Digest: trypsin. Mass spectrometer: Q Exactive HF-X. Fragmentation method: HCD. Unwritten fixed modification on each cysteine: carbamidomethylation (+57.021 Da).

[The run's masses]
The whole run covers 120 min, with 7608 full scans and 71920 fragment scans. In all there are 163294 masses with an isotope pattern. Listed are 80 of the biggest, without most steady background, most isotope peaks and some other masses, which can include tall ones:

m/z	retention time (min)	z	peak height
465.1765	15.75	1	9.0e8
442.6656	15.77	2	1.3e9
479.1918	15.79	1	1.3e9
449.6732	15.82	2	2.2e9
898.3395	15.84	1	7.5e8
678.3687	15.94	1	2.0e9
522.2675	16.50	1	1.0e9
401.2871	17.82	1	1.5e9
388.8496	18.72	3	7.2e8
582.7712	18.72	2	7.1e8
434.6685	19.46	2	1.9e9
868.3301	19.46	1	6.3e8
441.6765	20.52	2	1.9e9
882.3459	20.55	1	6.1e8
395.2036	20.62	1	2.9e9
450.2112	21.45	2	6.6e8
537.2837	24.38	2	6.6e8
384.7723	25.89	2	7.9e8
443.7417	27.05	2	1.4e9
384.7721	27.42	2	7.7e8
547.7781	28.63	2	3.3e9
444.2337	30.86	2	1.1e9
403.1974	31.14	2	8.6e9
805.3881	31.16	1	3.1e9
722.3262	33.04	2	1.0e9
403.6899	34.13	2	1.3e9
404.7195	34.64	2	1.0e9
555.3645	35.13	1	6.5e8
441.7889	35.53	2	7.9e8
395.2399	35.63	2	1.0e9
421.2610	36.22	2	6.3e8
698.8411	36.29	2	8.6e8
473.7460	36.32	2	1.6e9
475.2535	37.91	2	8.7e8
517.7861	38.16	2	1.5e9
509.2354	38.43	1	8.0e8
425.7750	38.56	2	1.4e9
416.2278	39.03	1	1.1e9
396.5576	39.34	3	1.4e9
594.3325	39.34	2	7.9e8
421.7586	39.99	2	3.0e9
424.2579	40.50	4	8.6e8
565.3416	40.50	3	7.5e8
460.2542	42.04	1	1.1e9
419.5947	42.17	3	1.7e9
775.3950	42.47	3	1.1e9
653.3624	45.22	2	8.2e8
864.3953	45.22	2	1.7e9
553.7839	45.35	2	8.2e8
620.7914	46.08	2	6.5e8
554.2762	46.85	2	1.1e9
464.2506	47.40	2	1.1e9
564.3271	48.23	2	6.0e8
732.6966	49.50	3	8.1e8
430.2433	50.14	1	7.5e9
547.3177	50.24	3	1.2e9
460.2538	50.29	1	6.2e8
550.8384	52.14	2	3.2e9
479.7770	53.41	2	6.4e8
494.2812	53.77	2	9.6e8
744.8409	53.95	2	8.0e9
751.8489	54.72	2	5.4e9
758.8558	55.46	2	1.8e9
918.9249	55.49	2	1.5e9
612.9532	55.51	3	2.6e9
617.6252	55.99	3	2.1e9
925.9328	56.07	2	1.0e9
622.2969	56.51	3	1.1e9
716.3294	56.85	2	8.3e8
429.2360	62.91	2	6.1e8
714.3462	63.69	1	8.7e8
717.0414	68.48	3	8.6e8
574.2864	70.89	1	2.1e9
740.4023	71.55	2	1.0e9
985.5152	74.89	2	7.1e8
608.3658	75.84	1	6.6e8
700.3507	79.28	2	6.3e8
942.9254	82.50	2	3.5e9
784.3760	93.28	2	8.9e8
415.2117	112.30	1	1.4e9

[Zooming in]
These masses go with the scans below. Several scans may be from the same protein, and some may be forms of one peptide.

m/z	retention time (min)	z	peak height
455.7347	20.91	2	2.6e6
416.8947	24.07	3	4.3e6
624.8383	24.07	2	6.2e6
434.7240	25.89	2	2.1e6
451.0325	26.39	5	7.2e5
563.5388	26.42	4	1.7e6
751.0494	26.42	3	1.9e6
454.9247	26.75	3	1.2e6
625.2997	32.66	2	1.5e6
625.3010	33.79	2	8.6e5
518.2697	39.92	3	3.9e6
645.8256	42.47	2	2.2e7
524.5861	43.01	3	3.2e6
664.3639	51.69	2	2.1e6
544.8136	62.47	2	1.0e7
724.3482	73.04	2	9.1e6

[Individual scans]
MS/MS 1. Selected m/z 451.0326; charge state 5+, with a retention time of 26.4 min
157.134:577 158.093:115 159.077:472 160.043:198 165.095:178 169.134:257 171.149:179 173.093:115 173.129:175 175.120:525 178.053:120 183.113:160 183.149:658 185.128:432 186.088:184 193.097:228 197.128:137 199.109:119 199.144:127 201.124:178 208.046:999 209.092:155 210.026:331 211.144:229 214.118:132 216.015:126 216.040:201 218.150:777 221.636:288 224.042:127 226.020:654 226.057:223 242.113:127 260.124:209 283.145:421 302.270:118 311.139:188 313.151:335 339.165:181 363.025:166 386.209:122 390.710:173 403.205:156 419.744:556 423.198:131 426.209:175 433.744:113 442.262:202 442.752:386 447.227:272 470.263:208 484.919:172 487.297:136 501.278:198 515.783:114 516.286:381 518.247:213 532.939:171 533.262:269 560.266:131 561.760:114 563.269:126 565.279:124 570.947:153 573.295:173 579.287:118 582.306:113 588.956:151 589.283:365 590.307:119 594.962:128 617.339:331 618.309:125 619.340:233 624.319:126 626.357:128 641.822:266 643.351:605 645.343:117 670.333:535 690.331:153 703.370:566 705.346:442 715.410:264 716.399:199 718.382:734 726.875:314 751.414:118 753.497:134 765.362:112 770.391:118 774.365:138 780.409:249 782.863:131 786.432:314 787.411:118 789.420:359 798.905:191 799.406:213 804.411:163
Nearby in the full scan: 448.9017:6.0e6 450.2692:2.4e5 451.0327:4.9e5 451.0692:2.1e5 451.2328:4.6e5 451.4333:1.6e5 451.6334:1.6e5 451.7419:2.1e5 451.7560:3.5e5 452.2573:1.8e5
Interpreted peaks: 218.150 (y2+ +AK); 643.351 (y6+); 780.409 (y7+ +H); 390.710 (y7++); 515.783 (y9++ +IH); 573.295 (y10++ +D); 641.822 (y11++ +H); 670.333 (y12++ +G); 447.227 (y12+++); 726.875 (y13++ +L); 484.919 (y13+++); 770.391 (y14++ +S); 798.905 (y15++ +G); 532.939 (y15+++); 570.947 (y16+++ +N); 159.077 (b2+ +SA); 260.124 (b3+ +T); 470.263 (b5+ +PI); 799.406 (b9+); 201.124 (y2-NH3+); 242.113 (b3-H2O+); 339.165 (b4-H2O+); 423.198 (internal LGHD); 426.209 (internal PRGD)
ID: SATPIANGSLGHDIHHPRGDAK
Confidence: 99%

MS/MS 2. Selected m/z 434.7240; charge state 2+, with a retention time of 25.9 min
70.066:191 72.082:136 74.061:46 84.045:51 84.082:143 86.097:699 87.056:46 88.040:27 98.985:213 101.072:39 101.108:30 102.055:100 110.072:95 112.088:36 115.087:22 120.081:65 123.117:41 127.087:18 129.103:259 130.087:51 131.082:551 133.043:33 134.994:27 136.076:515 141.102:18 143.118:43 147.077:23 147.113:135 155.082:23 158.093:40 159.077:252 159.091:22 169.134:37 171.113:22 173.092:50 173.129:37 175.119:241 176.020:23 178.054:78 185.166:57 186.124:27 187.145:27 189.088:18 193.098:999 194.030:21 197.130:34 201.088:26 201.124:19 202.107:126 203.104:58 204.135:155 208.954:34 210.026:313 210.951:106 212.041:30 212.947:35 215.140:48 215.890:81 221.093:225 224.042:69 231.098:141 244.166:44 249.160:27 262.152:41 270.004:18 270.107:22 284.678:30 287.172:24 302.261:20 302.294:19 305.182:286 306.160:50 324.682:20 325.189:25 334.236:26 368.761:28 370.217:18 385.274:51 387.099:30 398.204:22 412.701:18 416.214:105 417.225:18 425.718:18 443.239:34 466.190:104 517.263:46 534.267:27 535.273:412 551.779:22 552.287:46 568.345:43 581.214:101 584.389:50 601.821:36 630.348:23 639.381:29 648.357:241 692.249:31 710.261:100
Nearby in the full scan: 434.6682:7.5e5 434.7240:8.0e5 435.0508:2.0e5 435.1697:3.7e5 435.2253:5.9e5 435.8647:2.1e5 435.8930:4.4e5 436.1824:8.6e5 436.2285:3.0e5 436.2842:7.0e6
Interpreted peaks: 147.113 (y1+ +K); 204.135 (y2+ +G); 305.182 (y3+ +T); 535.273 (y5+ +TE); 648.357 (y6+ +I); 324.682 (y6++); 221.093 (b2+ +GY); 129.103 (y1-H2O+); 130.087 (y1-NH3+); 186.124 (y2-H2O+); 287.172 (y3-H2O+); 416.214 (y4-H2O+); 517.263 (y5-H2O+); 630.348 (y6-H2O+); 193.098 (a2+); 425.718 (prec-H2O++); 131.082 (internal TG-CO); 159.077 (internal TG); 187.145 (internal IT-CO); 197.130 (internal IT-H2O); 203.104 (internal TE-CO); 215.140 (internal IT); 231.098 (internal TE); 74.061 (immonium T); 84.045 (immonium E-H2O); 84.082 (immonium K-NH3); 86.097 (immonium L/I); 101.108 (immonium K); 102.055 (immonium E); 136.076 (immonium Y)
ID: GYITETGK
Confidence: 98%

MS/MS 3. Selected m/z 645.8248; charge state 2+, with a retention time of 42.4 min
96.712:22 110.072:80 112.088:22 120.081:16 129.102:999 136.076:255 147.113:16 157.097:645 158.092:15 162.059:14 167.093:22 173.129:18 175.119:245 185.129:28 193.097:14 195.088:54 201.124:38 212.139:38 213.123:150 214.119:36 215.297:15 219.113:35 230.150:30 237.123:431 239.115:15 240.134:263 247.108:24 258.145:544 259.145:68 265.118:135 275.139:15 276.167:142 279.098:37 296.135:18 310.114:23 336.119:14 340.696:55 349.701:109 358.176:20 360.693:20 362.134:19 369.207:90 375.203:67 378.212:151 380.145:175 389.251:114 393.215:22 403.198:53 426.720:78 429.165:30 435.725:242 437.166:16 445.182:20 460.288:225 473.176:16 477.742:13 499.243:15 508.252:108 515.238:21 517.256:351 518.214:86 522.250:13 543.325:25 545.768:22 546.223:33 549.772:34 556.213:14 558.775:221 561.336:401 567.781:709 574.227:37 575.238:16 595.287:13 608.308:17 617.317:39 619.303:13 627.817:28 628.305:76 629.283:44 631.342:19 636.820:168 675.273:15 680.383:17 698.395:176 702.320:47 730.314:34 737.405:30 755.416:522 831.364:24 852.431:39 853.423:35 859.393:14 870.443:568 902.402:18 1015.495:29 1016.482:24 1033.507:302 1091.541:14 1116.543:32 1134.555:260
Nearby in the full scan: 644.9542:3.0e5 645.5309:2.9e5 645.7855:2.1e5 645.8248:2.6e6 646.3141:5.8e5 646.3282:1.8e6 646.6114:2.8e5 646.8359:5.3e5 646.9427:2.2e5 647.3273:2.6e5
Interpreted peaks: 175.119 (y1+ +R); 276.167 (y2+ +T); 389.251 (y3+ +L); 460.288 (y4+ +A); 561.336 (y5+ +T); 698.395 (y6+ +H); 349.701 (y6++); 755.416 (y7+ +G); 378.212 (y7++); 870.443 (y8+ +D); 435.725 (y8++); 1033.507 (y9+ +Y); 517.256 (y9++); 1134.555 (y10+ +T); 567.781 (y10++); 617.317 (y11++ +V); 157.097 (b2+ +GV); 258.145 (b3+ +T); 730.314 (b7+); 831.364 (b8+ +T); 902.402 (b9+ +A); 1116.543 (b11+ +LT); 558.775 (b11++); 158.092 (y1-NH3+); 543.325 (y5-H2O+); 680.383 (y6-H2O+); 340.696 (y6-H2O++); 737.405 (y7-H2O+); 369.207 (y7-H2O++); 852.431 (y8-H2O+); 853.423 (y8-NH3+); 426.720 (y8-H2O++); 1016.482 (y9-NH3+); 608.308 (y11-H2O++); 240.134 (b3-H2O+); 403.198 (b4-H2O+); 499.243 (b10-H2O++); 129.102 (a2+); 230.150 (a3+); 702.320 (a7+); 636.820 (prec-H2O++); 167.093 (internal GH-CO); 173.129 (internal VT-CO); 185.129 (internal AL); 195.088 (internal GH); 201.124 (internal VT); 237.123 (internal TY-CO); 239.115 (internal HT); 247.108 (internal TY-H2O); 265.118 (internal TY); 279.098 (internal YD); 296.135 (internal GHT); 310.114 (internal DGH); 336.119 (internal YDG); 362.134 (internal TYD-H2O); 380.145 (internal TYD); 437.166 (internal TYDG); 473.176 (internal YDGH); 110.072 (immonium H); 112.088 (immonium R-NH3); 136.076 (immonium Y)
ID: GVTYDGHTALTR
Confidence: 99%

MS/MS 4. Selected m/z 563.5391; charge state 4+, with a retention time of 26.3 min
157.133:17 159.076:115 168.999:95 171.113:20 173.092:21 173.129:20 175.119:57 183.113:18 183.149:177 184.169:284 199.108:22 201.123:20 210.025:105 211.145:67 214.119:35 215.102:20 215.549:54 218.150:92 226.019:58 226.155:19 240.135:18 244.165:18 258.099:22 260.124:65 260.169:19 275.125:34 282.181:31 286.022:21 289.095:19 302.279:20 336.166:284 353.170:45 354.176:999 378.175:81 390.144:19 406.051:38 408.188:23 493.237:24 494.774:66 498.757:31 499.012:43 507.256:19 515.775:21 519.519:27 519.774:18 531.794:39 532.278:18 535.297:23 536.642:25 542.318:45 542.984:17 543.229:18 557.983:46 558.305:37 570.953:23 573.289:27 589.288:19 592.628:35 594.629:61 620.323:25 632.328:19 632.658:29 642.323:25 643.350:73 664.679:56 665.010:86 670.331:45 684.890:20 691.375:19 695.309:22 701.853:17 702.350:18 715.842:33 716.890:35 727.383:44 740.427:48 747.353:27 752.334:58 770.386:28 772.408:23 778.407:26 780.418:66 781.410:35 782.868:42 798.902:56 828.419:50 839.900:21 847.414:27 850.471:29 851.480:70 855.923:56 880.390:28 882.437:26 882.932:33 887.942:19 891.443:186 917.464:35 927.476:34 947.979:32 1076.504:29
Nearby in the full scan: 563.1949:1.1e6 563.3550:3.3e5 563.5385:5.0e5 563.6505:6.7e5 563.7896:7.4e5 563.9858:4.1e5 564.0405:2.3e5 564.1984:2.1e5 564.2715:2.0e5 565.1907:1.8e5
The same neutral mass as scan 1, in a different charge state and at about the same time. Recurring here: scan 1's y6+, y7+, y9++, y10++, y12++, y14++, y15++ and y16+++.
Interpreted peaks: 218.150 (y2+ +AK); 643.350 (y6+); 780.418 (y7+ +H); 917.464 (y8+ +H); 515.775 (y9++ +I); 573.289 (y10++ +D); 670.331 (y12++ +GH); 770.386 (y14++ +SL); 798.902 (y15++ +G); 855.923 (y16++ +N); 570.953 (y16+++); 891.443 (y17++ +A); 594.629 (y17+++); 947.979 (y18++ +I); 632.328 (y18+++); 664.679 (y19+++ +P); 498.757 (y19++++); 159.076 (b2+ +SA); 260.124 (b3+ +T); 702.350 (b21+++); 201.123 (y2-NH3+); 847.414 (y16-NH3++); 882.437 (y17-H2O++); 882.932 (y17-NH3++); 282.181 (internal PIA); 499.012 (y19++++ isotope); 632.658 (y18+++ isotope); 665.010 (y19+++ isotope)
ID: SATPIANGSLGHDIHHPRGDAK
Confidence: 99%

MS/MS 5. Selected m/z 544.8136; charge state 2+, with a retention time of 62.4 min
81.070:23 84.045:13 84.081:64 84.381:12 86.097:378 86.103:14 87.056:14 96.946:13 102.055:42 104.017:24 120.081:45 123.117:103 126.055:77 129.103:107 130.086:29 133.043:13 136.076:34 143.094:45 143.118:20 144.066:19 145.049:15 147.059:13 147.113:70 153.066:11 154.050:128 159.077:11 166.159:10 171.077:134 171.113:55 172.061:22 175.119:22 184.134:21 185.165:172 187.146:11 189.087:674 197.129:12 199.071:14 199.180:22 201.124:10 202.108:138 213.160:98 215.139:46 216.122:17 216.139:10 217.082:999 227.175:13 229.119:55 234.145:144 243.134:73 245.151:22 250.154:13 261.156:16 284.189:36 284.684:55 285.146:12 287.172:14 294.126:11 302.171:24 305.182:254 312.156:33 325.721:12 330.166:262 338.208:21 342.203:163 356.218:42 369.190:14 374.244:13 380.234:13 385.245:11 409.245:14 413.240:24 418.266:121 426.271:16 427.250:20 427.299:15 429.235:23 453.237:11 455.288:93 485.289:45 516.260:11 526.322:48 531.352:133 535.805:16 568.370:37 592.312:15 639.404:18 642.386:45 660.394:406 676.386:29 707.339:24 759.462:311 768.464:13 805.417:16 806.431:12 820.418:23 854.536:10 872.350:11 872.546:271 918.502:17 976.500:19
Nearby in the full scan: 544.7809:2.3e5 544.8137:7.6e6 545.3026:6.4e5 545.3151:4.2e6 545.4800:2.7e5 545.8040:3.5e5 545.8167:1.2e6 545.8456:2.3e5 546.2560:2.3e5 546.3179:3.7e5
Interpreted peaks: 147.113 (y1+ +K); 234.145 (y2+ +S); 305.182 (y3+ +A); 418.266 (y4+ +I); 531.352 (y5+ +L); 660.394 (y6+ +E); 759.462 (y7+ +V); 380.234 (y7++); 872.546 (y8+ +L); 217.082 (b2+ +SE); 330.166 (b3+ +L); 429.235 (b4+ +V); 129.103 (y1-H2O+); 130.086 (y1-NH3+); 287.172 (y3-H2O+); 642.386 (y6-H2O+); 854.536 (y8-H2O+); 199.071 (b2-H2O+); 312.156 (b3-H2O+); 189.087 (a2+); 302.171 (a3+); 535.805 (prec-H2O++); 159.077 (internal AS); 185.165 (internal LV-CO); 199.180 (internal LI-CO); 201.124 (internal VE-CO); 213.160 (internal LV); 215.139 (internal EL-CO); 227.175 (internal LI); 229.119 (internal VE); 243.134 (internal EL); 338.208 (internal ELI-H2O); 342.203 (internal ELV); 356.218 (internal ELI); 385.245 (internal LIAS); 455.288 (internal LVEL); 84.045 (immonium E-H2O); 84.081 (immonium K-NH3); 86.097 (immonium L/I); 102.055 (immonium E)
ID: SELVELIASK
Confidence: 99%

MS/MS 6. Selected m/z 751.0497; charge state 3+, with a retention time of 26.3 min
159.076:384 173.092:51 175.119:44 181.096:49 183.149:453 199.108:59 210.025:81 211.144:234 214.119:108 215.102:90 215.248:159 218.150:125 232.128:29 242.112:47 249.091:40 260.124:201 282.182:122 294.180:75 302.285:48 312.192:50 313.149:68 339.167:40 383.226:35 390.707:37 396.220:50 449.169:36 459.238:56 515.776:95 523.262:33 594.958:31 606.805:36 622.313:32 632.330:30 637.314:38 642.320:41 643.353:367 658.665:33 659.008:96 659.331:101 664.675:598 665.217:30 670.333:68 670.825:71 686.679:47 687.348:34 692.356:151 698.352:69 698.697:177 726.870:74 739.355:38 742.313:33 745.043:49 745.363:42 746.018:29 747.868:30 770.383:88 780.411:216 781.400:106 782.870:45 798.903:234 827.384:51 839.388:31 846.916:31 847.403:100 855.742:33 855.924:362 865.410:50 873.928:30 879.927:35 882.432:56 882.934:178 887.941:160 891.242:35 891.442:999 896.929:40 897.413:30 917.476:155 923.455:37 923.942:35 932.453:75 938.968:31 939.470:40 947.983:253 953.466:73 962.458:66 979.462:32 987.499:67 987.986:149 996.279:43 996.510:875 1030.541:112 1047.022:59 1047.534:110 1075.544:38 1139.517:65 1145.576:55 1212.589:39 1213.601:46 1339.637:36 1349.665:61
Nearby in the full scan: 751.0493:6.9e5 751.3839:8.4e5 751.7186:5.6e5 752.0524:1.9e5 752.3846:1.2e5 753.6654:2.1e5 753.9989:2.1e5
Same neutral mass as scan 4, in a different charge state and at about the same time. Recurring here: that scan's y9++, y12++, y14++, y15++, y16++, y17++, y18++ and y19+++.
Interpreted peaks: 218.150 (y2+ +AK); 643.353 (y6+); 780.411 (y7+ +H); 390.707 (y7++); 917.476 (y8+ +H); 459.238 (y8++); 1030.541 (y9+ +I); 515.776 (y9++); 1145.576 (y10+ +D); 1339.637 (y12+ +GH); 670.333 (y12++); 726.870 (y13++ +L); 770.383 (y14++ +S); 798.903 (y15++ +G); 855.924 (y16++ +N); 891.442 (y17++ +A); 947.983 (y18++ +I); 996.510 (y19++ +P); 664.675 (y19+++); 1047.022 (y20++ +T); 159.076 (b2+ +SA); 260.124 (b3+ +T); 846.916 (y16-H2O++); 847.403 (y16-NH3++); 882.432 (y17-H2O++); 882.934 (y17-NH3++); 938.968 (y18-H2O++); 939.470 (y18-NH3++); 987.499 (y19-H2O++); 987.986 (y19-NH3++); 242.112 (b3-H2O+); 339.167 (b4-H2O+); 659.331 (b14-NH3++); 232.128 (a3+); 745.043 (prec-H2O+++); 745.363 (prec-NH3+++); 173.092 (internal AT); 181.096 (internal TP-H2O); 183.149 (internal PI-CO); 199.108 (internal TP); 211.144 (internal PI); 282.182 (internal PIA); 294.180 (internal TPI-H2O); 312.192 (internal TPI); 383.226 (internal ATPI); 396.220 (internal PIAN)
ID: SATPIANGSLGHDIHHPRGDAK
Confidence: 99%

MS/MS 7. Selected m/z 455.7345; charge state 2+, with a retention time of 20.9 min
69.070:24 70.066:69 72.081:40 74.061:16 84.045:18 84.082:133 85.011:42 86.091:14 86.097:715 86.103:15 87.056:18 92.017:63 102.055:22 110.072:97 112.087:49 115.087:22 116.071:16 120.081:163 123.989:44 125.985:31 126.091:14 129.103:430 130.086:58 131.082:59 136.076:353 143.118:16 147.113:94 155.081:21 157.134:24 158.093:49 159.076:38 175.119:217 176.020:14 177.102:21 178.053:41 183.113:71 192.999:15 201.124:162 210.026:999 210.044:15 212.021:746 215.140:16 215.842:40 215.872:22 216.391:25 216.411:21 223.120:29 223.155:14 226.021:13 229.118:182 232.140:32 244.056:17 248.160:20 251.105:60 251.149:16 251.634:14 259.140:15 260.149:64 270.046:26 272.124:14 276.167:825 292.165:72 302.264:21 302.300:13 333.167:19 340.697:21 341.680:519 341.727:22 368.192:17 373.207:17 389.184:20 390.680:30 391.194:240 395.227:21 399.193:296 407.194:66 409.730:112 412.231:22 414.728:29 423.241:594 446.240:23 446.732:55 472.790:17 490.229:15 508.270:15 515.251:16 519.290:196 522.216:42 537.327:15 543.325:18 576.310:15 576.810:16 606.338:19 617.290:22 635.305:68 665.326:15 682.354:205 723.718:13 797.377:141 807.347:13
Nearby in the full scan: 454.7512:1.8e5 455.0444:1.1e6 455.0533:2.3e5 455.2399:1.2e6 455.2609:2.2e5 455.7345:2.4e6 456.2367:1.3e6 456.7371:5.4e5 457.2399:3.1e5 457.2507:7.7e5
Interpreted peaks: 175.119 (y1+ +R); 276.167 (y2+ +T); 391.194 (y3+ +D); 519.290 (y4+ +K); 260.149 (y4++); 682.354 (y5+ +Y); 341.680 (y5++); 797.377 (y6+ +D); 399.193 (y6++); 229.118 (b2+ +ID); 635.305 (b5+ +YKD); 158.093 (y1-NH3+); 259.140 (y2-NH3+); 665.326 (y5-NH3+); 333.167 (y5-NH3++); 390.680 (y6-NH3++); 251.634 (b4-H2O++); 617.290 (b5-H2O+); 201.124 (a2+); 446.732 (prec-H2O++); 292.165 (internal YK); 407.194 (internal DYK); 522.216 (internal DYKD); 74.061 (immonium T); 84.082 (immonium K-NH3); 86.097 (immonium L/I); 112.087 (immonium R-NH3); 136.076 (immonium Y)
ID: IDYKDTR
Confidence: 99%

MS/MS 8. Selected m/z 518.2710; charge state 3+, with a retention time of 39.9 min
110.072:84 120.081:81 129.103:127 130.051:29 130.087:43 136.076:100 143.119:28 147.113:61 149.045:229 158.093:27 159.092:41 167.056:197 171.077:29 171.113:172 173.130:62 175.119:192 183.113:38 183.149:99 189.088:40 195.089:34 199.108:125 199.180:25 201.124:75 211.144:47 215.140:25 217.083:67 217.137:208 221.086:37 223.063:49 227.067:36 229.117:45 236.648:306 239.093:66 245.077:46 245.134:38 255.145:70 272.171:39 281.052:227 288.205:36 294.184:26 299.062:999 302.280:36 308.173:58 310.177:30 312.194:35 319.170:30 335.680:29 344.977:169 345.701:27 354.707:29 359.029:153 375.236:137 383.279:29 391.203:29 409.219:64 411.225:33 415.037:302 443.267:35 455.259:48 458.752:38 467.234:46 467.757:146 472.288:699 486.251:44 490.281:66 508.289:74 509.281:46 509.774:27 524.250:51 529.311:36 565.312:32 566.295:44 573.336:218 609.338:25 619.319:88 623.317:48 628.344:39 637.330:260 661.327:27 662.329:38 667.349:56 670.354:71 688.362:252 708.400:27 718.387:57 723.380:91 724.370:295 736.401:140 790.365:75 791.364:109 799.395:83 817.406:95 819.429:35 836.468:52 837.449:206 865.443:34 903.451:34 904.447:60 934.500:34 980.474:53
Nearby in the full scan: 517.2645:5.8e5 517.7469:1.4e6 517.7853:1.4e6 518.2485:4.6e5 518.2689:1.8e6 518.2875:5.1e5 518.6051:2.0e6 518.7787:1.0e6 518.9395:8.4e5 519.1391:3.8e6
Interpreted peaks: 175.119 (y1+ +R); 288.205 (y2+ +I); 375.236 (y3+ +S); 472.288 (y4+ +P); 236.648 (y4++); 573.336 (y5+ +T); 688.362 (y6+ +D); 817.406 (y7+ +E); 623.317 (y11++); 171.113 (b2+ +IG); 308.173 (b3+ +H); 409.219 (b4+ +T); 508.289 (b5+ +V); 637.330 (b6+ +E); 319.170 (b6++); 736.401 (b7+ +V); 865.443 (b8+ +E); 980.474 (b9+ +D); 158.093 (y1-NH3+); 455.259 (y4-NH3+); 670.354 (y6-H2O+); 335.680 (y6-H2O++); 799.395 (y7-H2O+); 490.281 (b5-H2O+); 619.319 (b6-H2O+); 718.387 (b7-H2O+); 143.119 (a2+); 609.338 (a6+); 708.400 (a7+); 837.449 (a8+); 110.072 (immonium H)
ID: IGHTVEVEDTPSIR
Confidence: 99%
Probable second peptide in the scan: TPLGTVYQR, charge 2, m/z 517.79; its peaks: 199.108 (b2+); 312.194 (b3+); 565.312 (y4+); 723.380 (y6+); 836.468 (y7+)

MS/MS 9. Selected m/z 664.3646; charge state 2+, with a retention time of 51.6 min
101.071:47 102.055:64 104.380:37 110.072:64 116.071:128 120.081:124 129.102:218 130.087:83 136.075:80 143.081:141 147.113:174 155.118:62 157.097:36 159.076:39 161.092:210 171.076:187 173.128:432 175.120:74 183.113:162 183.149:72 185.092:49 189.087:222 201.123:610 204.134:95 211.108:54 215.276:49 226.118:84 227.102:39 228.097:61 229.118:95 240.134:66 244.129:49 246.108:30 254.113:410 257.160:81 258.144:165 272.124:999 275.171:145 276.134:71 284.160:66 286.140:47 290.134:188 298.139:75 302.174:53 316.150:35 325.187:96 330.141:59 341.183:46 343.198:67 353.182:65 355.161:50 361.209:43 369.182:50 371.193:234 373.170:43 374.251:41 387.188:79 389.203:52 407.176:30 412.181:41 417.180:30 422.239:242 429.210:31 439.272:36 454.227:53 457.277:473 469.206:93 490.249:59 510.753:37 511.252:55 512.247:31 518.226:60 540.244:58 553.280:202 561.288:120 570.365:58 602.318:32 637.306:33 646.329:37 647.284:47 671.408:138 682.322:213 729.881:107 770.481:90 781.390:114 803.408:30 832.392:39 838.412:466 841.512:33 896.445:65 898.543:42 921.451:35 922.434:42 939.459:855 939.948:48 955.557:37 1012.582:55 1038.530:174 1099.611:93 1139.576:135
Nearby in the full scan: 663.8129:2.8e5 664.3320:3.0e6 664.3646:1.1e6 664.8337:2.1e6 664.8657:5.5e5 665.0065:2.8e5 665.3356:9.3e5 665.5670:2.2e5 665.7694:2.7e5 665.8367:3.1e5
Interpreted peaks: 147.113 (y1+ +K); 204.134 (y2+ +G); 457.277 (y5+ +PGV); 570.365 (y6+ +L); 671.408 (y7+ +T); 770.481 (y8+ +V); 841.512 (y9+ +A); 898.543 (y10+ +G); 955.557 (y11+ +G); 1012.582 (y12+ +G); 1099.611 (y13+ +S); 229.118 (b2+ +EV); 316.150 (b3+ +S); 373.170 (b4+ +G); 129.102 (y1-H2O+); 130.087 (y1-NH3+); 343.198 (y4-NH3+); 211.108 (b2-H2O+); 298.139 (b3-H2O+); 355.161 (b4-H2O+); 412.181 (b5-H2O+); 469.206 (b6-H2O+); 540.244 (b7-H2O+); 102.055 (a1+); 201.123 (a2+); 226.118 (internal VSG-H2O); 244.129 (internal VSG)
ID: EVSGGGAVTLPGVGK
Confidence: 99%
Probable second peptide in the scan: STTVTGVEMFQK, charge 2, m/z 664.33; its peaks: 189.087 (b2+); 275.171 (y2+); 290.134 (b3+); 389.203 (b4+); 422.239 (y3+); 490.249 (b5+); 553.280 (y4+); 682.322 (y5+); 781.390 (y6+); 838.412 (y7+); 939.459 (y8+); 1038.530 (y9+); 1139.576 (y10+)

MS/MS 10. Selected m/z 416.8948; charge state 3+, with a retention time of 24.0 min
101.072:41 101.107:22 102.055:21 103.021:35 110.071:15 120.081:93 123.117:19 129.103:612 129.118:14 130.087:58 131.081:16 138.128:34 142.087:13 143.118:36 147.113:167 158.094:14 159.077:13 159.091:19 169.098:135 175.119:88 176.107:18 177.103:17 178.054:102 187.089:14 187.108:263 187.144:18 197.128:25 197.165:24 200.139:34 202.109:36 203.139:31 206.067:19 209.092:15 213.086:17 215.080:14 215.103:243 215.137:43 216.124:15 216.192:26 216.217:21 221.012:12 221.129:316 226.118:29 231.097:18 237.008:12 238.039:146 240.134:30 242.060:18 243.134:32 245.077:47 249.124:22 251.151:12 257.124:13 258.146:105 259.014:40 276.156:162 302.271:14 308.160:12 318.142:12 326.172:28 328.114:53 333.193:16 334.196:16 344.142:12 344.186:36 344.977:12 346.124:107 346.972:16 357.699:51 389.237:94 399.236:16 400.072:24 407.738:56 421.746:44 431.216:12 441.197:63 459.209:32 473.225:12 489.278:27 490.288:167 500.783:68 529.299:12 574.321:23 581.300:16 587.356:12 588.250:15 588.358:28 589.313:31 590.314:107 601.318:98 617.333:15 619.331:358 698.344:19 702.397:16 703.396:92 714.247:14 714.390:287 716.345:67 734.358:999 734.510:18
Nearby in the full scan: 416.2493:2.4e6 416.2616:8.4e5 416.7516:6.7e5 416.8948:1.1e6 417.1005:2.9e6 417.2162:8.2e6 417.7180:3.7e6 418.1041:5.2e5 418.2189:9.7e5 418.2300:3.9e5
Interpreted peaks: 175.119 (y1+ +R); 489.278 (y4+ +SVQ); 617.333 (y5+ +Q); 714.390 (y6+ +P); 357.699 (y6++); 421.746 (y7++ +K); 500.783 (y9++ +SA); 574.321 (y10++ +F); 249.124 (b2+ +TF); 158.094 (y1-NH3+); 318.142 (b3-H2O+); 221.129 (a2+); 308.160 (a3+); 101.072 (immonium Q); 101.107 (immonium K); 120.081 (immonium F)
ID: TFSAKPQSVQR
Confidence: 99%
Probable second peptide in the scan: VDETLEK, charge 2, m/z 417.22; its peaks: 147.113 (y1+); 215.103 (b2+); 276.156 (y2+); 389.237 (y3+); 490.288 (y4+); 619.331 (y5+); 734.358 (y6+)

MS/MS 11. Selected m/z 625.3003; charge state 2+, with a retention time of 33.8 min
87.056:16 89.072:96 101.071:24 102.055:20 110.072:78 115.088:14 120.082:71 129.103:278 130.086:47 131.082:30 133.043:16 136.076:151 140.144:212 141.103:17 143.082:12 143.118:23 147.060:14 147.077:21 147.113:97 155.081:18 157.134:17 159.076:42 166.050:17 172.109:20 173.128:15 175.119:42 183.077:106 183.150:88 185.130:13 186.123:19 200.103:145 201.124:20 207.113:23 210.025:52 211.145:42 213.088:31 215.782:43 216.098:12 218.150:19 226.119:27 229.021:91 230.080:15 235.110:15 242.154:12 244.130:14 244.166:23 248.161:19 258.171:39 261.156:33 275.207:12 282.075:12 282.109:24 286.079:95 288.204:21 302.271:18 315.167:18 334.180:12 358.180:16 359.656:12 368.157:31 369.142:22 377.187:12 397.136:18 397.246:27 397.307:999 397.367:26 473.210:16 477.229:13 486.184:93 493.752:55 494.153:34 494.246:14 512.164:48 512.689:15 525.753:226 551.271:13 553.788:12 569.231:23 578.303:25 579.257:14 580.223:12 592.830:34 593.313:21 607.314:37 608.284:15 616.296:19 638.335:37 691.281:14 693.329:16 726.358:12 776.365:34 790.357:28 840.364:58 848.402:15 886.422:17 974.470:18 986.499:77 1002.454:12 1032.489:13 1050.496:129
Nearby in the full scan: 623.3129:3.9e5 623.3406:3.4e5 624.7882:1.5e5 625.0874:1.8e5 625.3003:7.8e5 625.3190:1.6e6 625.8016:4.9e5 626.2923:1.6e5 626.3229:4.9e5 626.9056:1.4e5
Interpreted peaks: 147.113 (y1+ +K); 261.156 (y2+ +N); 578.303 (y5+ +SMV); 693.329 (y6+ +D); 840.364 (y7+ +M[Oxidation]); 477.229 (y8++ +I); 1050.496 (y9+ +P); 525.753 (y9++); 200.103 (b2+ +AQ); 129.103 (y1-H2O+); 130.086 (y1-NH3+); 244.130 (y2-NH3+); 776.365 (y7-CH4SO+); 986.499 (y9-CH4SO+); 1032.489 (y9-H2O+); 493.752 (y9-CH4SO++); 183.077 (b2-NH3+); 172.109 (a2+); 616.296 (prec-H2O++); 87.056 (immonium N); 101.071 (immonium Q)
ID: AQPIM[Oxidation]DSMVNK
Confidence: 98%

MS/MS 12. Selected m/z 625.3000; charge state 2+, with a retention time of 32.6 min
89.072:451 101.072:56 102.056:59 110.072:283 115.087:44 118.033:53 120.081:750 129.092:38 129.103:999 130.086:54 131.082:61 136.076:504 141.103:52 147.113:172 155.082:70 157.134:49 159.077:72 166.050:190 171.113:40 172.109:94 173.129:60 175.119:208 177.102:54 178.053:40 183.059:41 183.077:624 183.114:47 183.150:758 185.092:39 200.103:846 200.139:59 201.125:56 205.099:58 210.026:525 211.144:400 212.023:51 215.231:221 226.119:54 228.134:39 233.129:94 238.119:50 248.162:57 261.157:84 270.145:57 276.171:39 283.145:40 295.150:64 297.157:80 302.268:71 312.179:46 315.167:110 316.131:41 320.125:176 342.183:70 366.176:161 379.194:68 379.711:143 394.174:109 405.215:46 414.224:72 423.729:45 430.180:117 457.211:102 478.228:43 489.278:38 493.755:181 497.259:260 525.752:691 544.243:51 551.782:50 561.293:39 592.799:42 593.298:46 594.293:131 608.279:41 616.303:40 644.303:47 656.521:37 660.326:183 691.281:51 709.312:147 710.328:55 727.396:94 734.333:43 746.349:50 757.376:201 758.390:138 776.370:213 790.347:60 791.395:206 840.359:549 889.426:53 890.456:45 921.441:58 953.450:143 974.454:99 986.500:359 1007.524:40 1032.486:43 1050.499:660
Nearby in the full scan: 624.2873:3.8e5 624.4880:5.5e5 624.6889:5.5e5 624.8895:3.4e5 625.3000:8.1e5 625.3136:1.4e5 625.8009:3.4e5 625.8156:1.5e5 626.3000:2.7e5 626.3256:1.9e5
The same precursor as scan 11. A modification may sit on another residue here, which would move the fragments between the two sites. The peaks in common include that scan's b2+, y1+, y2+, y7+, y9+ and y9++.
Interpreted peaks: 147.113 (y1+ +K); 261.157 (y2+ +N); 594.293 (y5+ +SM[Oxidation]V); 840.359 (y7+ +MD); 953.450 (y8+ +I); 1050.499 (y9+ +P); 525.752 (y9++); 200.103 (b2+ +AQ); 297.157 (b3+ +P); 129.103 (y1-H2O+); 130.086 (y1-NH3+); 986.500 (y9-CH4SO+); 1032.486 (y9-H2O+); 493.755 (y9-CH4SO++); 183.077 (b2-NH3+); 172.109 (a2+); 593.298 (prec-CH4SO++); 342.183 (internal PIM); 457.211 (internal PIMD); 544.243 (internal PIMDS); 691.281 (internal PIMDSM[Oxidation]); 101.072 (immonium Q)
ID: AQPIMDSM[Oxidation]VNK
Confidence: 99%

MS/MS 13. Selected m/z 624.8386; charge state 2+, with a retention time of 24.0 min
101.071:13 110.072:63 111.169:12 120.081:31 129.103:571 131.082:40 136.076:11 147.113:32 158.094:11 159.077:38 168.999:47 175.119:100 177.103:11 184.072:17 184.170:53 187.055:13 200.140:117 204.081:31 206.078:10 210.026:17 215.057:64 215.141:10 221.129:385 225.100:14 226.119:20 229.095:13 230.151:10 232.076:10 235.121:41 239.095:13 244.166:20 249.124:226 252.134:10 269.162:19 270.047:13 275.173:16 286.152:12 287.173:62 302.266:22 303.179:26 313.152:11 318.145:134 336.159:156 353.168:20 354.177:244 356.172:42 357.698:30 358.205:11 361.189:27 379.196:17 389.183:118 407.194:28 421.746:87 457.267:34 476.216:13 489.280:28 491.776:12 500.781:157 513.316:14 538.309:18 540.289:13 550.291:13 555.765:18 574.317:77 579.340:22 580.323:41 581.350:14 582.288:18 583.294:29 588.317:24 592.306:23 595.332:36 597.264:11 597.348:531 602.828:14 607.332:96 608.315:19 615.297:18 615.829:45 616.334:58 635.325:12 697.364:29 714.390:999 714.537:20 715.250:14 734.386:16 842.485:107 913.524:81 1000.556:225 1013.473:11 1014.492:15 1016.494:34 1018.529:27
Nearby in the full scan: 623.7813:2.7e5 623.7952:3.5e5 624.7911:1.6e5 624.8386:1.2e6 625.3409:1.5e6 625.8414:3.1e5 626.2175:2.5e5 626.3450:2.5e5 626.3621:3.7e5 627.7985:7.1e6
Same neutral mass as scan 10, in a different charge state and at about the same time. The peaks in common include scan 10's b2+, y1+, y4+, y6+, y6++, y7++, y9++ and y10++.
Interpreted peaks: 175.119 (y1+ +R); 303.179 (y2+ +Q); 489.280 (y4+ +SV); 714.390 (y6+ +PQ); 357.698 (y6++); 842.485 (y7+ +K); 421.746 (y7++); 913.524 (y8+ +A); 457.267 (y8++); 1000.556 (y9+ +S); 500.781 (y9++); 574.317 (y10++ +F); 249.124 (b2+ +TF); 336.159 (b3+ +S); 407.194 (b4+ +A); 158.094 (y1-NH3+); 286.152 (y2-NH3+); 697.364 (y6-NH3+); 491.776 (y9-H2O++); 318.145 (b3-H2O+); 389.183 (b4-H2O+); 221.129 (a2+); 379.196 (a4+); 615.829 (prec-H2O++); 616.334 (prec-NH3++); 131.082 (internal SA-CO); 159.077 (internal SA); 200.140 (internal AK); 226.119 (internal PQ); 269.162 (internal SAK-H2O); 287.173 (internal SAK); 313.152 (internal PQS); 101.071 (immonium Q); 120.081 (immonium F)
ID: TFSAKPQSVQR
Confidence: 99%

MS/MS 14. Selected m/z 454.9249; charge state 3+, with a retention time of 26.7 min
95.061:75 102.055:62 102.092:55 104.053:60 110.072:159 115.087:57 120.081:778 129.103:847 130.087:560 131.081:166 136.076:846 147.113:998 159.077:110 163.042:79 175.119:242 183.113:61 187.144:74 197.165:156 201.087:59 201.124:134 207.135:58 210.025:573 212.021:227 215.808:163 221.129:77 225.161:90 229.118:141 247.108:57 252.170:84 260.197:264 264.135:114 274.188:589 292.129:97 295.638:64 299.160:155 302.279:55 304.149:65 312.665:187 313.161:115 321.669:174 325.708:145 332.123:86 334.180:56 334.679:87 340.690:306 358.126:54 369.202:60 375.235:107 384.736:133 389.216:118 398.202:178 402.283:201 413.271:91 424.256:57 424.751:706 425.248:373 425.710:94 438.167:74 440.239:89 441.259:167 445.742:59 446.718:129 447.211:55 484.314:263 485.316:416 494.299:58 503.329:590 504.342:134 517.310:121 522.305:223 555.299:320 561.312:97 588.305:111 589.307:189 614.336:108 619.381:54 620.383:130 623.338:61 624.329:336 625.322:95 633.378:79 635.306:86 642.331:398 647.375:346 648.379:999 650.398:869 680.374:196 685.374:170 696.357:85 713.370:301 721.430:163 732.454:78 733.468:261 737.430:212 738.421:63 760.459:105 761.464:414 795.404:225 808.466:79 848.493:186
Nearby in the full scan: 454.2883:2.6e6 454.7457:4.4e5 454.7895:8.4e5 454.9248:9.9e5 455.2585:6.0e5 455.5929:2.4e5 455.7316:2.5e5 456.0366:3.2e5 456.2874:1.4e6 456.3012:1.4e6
Interpreted peaks: 147.113 (y1+ +K); 402.283 (y3+ +VR); 503.329 (y4+ +T); 252.170 (y4++); 650.398 (y5+ +F); 721.430 (y6+ +A); 808.466 (y7+ +S); 441.259 (b4+); 221.129 (b4++); 555.299 (b5+ +N); 642.331 (b6+ +S); 321.669 (b6++); 713.370 (b7+ +A); 129.103 (y1-H2O+); 130.087 (y1-NH3+); 485.316 (y4-H2O+); 633.378 (y5-NH3+); 312.665 (b6-H2O++); 614.336 (a6+); 685.374 (a7+); 120.081 (immonium F)
ID: NRGLNSAFTVRK
Confidence: 99%

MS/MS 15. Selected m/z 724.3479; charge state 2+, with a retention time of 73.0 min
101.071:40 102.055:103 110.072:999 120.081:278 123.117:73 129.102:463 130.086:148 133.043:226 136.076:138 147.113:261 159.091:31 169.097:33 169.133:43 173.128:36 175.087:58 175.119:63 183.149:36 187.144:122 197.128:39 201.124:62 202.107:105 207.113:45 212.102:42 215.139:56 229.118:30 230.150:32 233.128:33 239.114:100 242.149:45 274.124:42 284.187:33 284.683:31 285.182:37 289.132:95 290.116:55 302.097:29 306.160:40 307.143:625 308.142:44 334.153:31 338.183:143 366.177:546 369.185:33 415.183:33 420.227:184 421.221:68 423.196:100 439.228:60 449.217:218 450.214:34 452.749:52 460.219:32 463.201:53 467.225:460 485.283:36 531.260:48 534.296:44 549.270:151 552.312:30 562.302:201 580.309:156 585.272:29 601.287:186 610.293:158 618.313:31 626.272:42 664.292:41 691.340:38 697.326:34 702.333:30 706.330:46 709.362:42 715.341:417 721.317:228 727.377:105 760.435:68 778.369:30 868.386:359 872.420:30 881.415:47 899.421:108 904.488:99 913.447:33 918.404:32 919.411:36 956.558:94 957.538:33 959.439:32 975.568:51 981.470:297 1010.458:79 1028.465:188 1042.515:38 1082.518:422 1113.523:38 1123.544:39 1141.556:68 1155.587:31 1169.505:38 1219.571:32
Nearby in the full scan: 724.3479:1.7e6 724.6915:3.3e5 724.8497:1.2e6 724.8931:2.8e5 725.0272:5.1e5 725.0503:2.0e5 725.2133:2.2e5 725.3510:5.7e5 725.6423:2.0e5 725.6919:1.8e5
Interpreted peaks: nothing assigned
ID: unidentified

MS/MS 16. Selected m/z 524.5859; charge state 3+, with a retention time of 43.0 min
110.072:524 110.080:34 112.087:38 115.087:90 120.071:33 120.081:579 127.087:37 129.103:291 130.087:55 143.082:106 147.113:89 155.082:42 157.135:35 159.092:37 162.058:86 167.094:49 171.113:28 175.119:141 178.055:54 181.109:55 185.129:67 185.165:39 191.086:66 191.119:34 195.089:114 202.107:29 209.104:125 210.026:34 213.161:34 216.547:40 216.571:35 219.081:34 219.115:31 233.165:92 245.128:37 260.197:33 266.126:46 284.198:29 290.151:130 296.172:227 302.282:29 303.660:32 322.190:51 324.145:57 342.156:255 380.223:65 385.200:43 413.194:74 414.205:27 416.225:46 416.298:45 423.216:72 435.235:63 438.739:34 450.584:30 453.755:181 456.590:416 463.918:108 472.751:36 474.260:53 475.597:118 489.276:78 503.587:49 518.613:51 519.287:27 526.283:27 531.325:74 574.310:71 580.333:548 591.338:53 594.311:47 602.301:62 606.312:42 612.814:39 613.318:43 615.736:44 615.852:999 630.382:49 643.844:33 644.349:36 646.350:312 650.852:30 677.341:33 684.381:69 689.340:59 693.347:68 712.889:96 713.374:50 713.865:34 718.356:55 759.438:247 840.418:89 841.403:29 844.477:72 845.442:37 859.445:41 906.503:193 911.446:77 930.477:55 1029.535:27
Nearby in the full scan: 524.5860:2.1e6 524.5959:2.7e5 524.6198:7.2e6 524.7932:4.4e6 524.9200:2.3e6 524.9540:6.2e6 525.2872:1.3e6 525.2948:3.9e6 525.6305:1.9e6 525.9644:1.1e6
Interpreted peaks: 322.190 (y2+ +RF); 606.312 (y4+ +HF); 303.660 (y4++); 693.347 (y5+ +S); 840.418 (y6+ +F); 911.446 (y7+ +A); 612.814 (y10++ +ANK); 677.341 (y11++ +E); 219.081 (b2+ +M[Oxidation]A); 155.082 (b2-CH4SO+); 191.086 (a2+); 110.072 (immonium H); 112.087 (immonium R-NH3); 120.081 (immonium F); 613.318 (y10++ isotope)
ID: M[Oxidation]AEANKAFSHFRF
Confidence: 99%
Probable second peptide in the scan: FGHAIVAGIDRYPR, charge 3, m/z 524.62; its peaks: 175.119 (y1+); 342.156 (b3+); 413.194 (b4+); 435.235 (y3+); 591.338 (y4+)

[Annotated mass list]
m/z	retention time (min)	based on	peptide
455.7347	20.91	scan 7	IDYKDTR
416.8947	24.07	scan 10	TFSAKPQSVQR
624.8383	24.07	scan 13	TFSAKPQSVQR
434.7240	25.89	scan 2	GYITETGK
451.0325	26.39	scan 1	SATPIANGSLGHDIHHPRGDAK
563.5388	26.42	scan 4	SATPIANGSLGHDIHHPRGDAK
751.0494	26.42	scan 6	SATPIANGSLGHDIHHPRGDAK
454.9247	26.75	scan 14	NRGLNSAFTVRK
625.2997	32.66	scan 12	AQPIMDSM[Oxidation]VNK
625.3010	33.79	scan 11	AQPIM[Oxidation]DSMVNK
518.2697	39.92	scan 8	IGHTVEVEDTPSIR
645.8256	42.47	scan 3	GVTYDGHTALTR
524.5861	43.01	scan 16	M[Oxidation]AEANKAFSHFRF
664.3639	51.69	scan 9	EVSGGGAVTLPGVGK
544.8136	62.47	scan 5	SELVELIASK
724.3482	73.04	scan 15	not assigned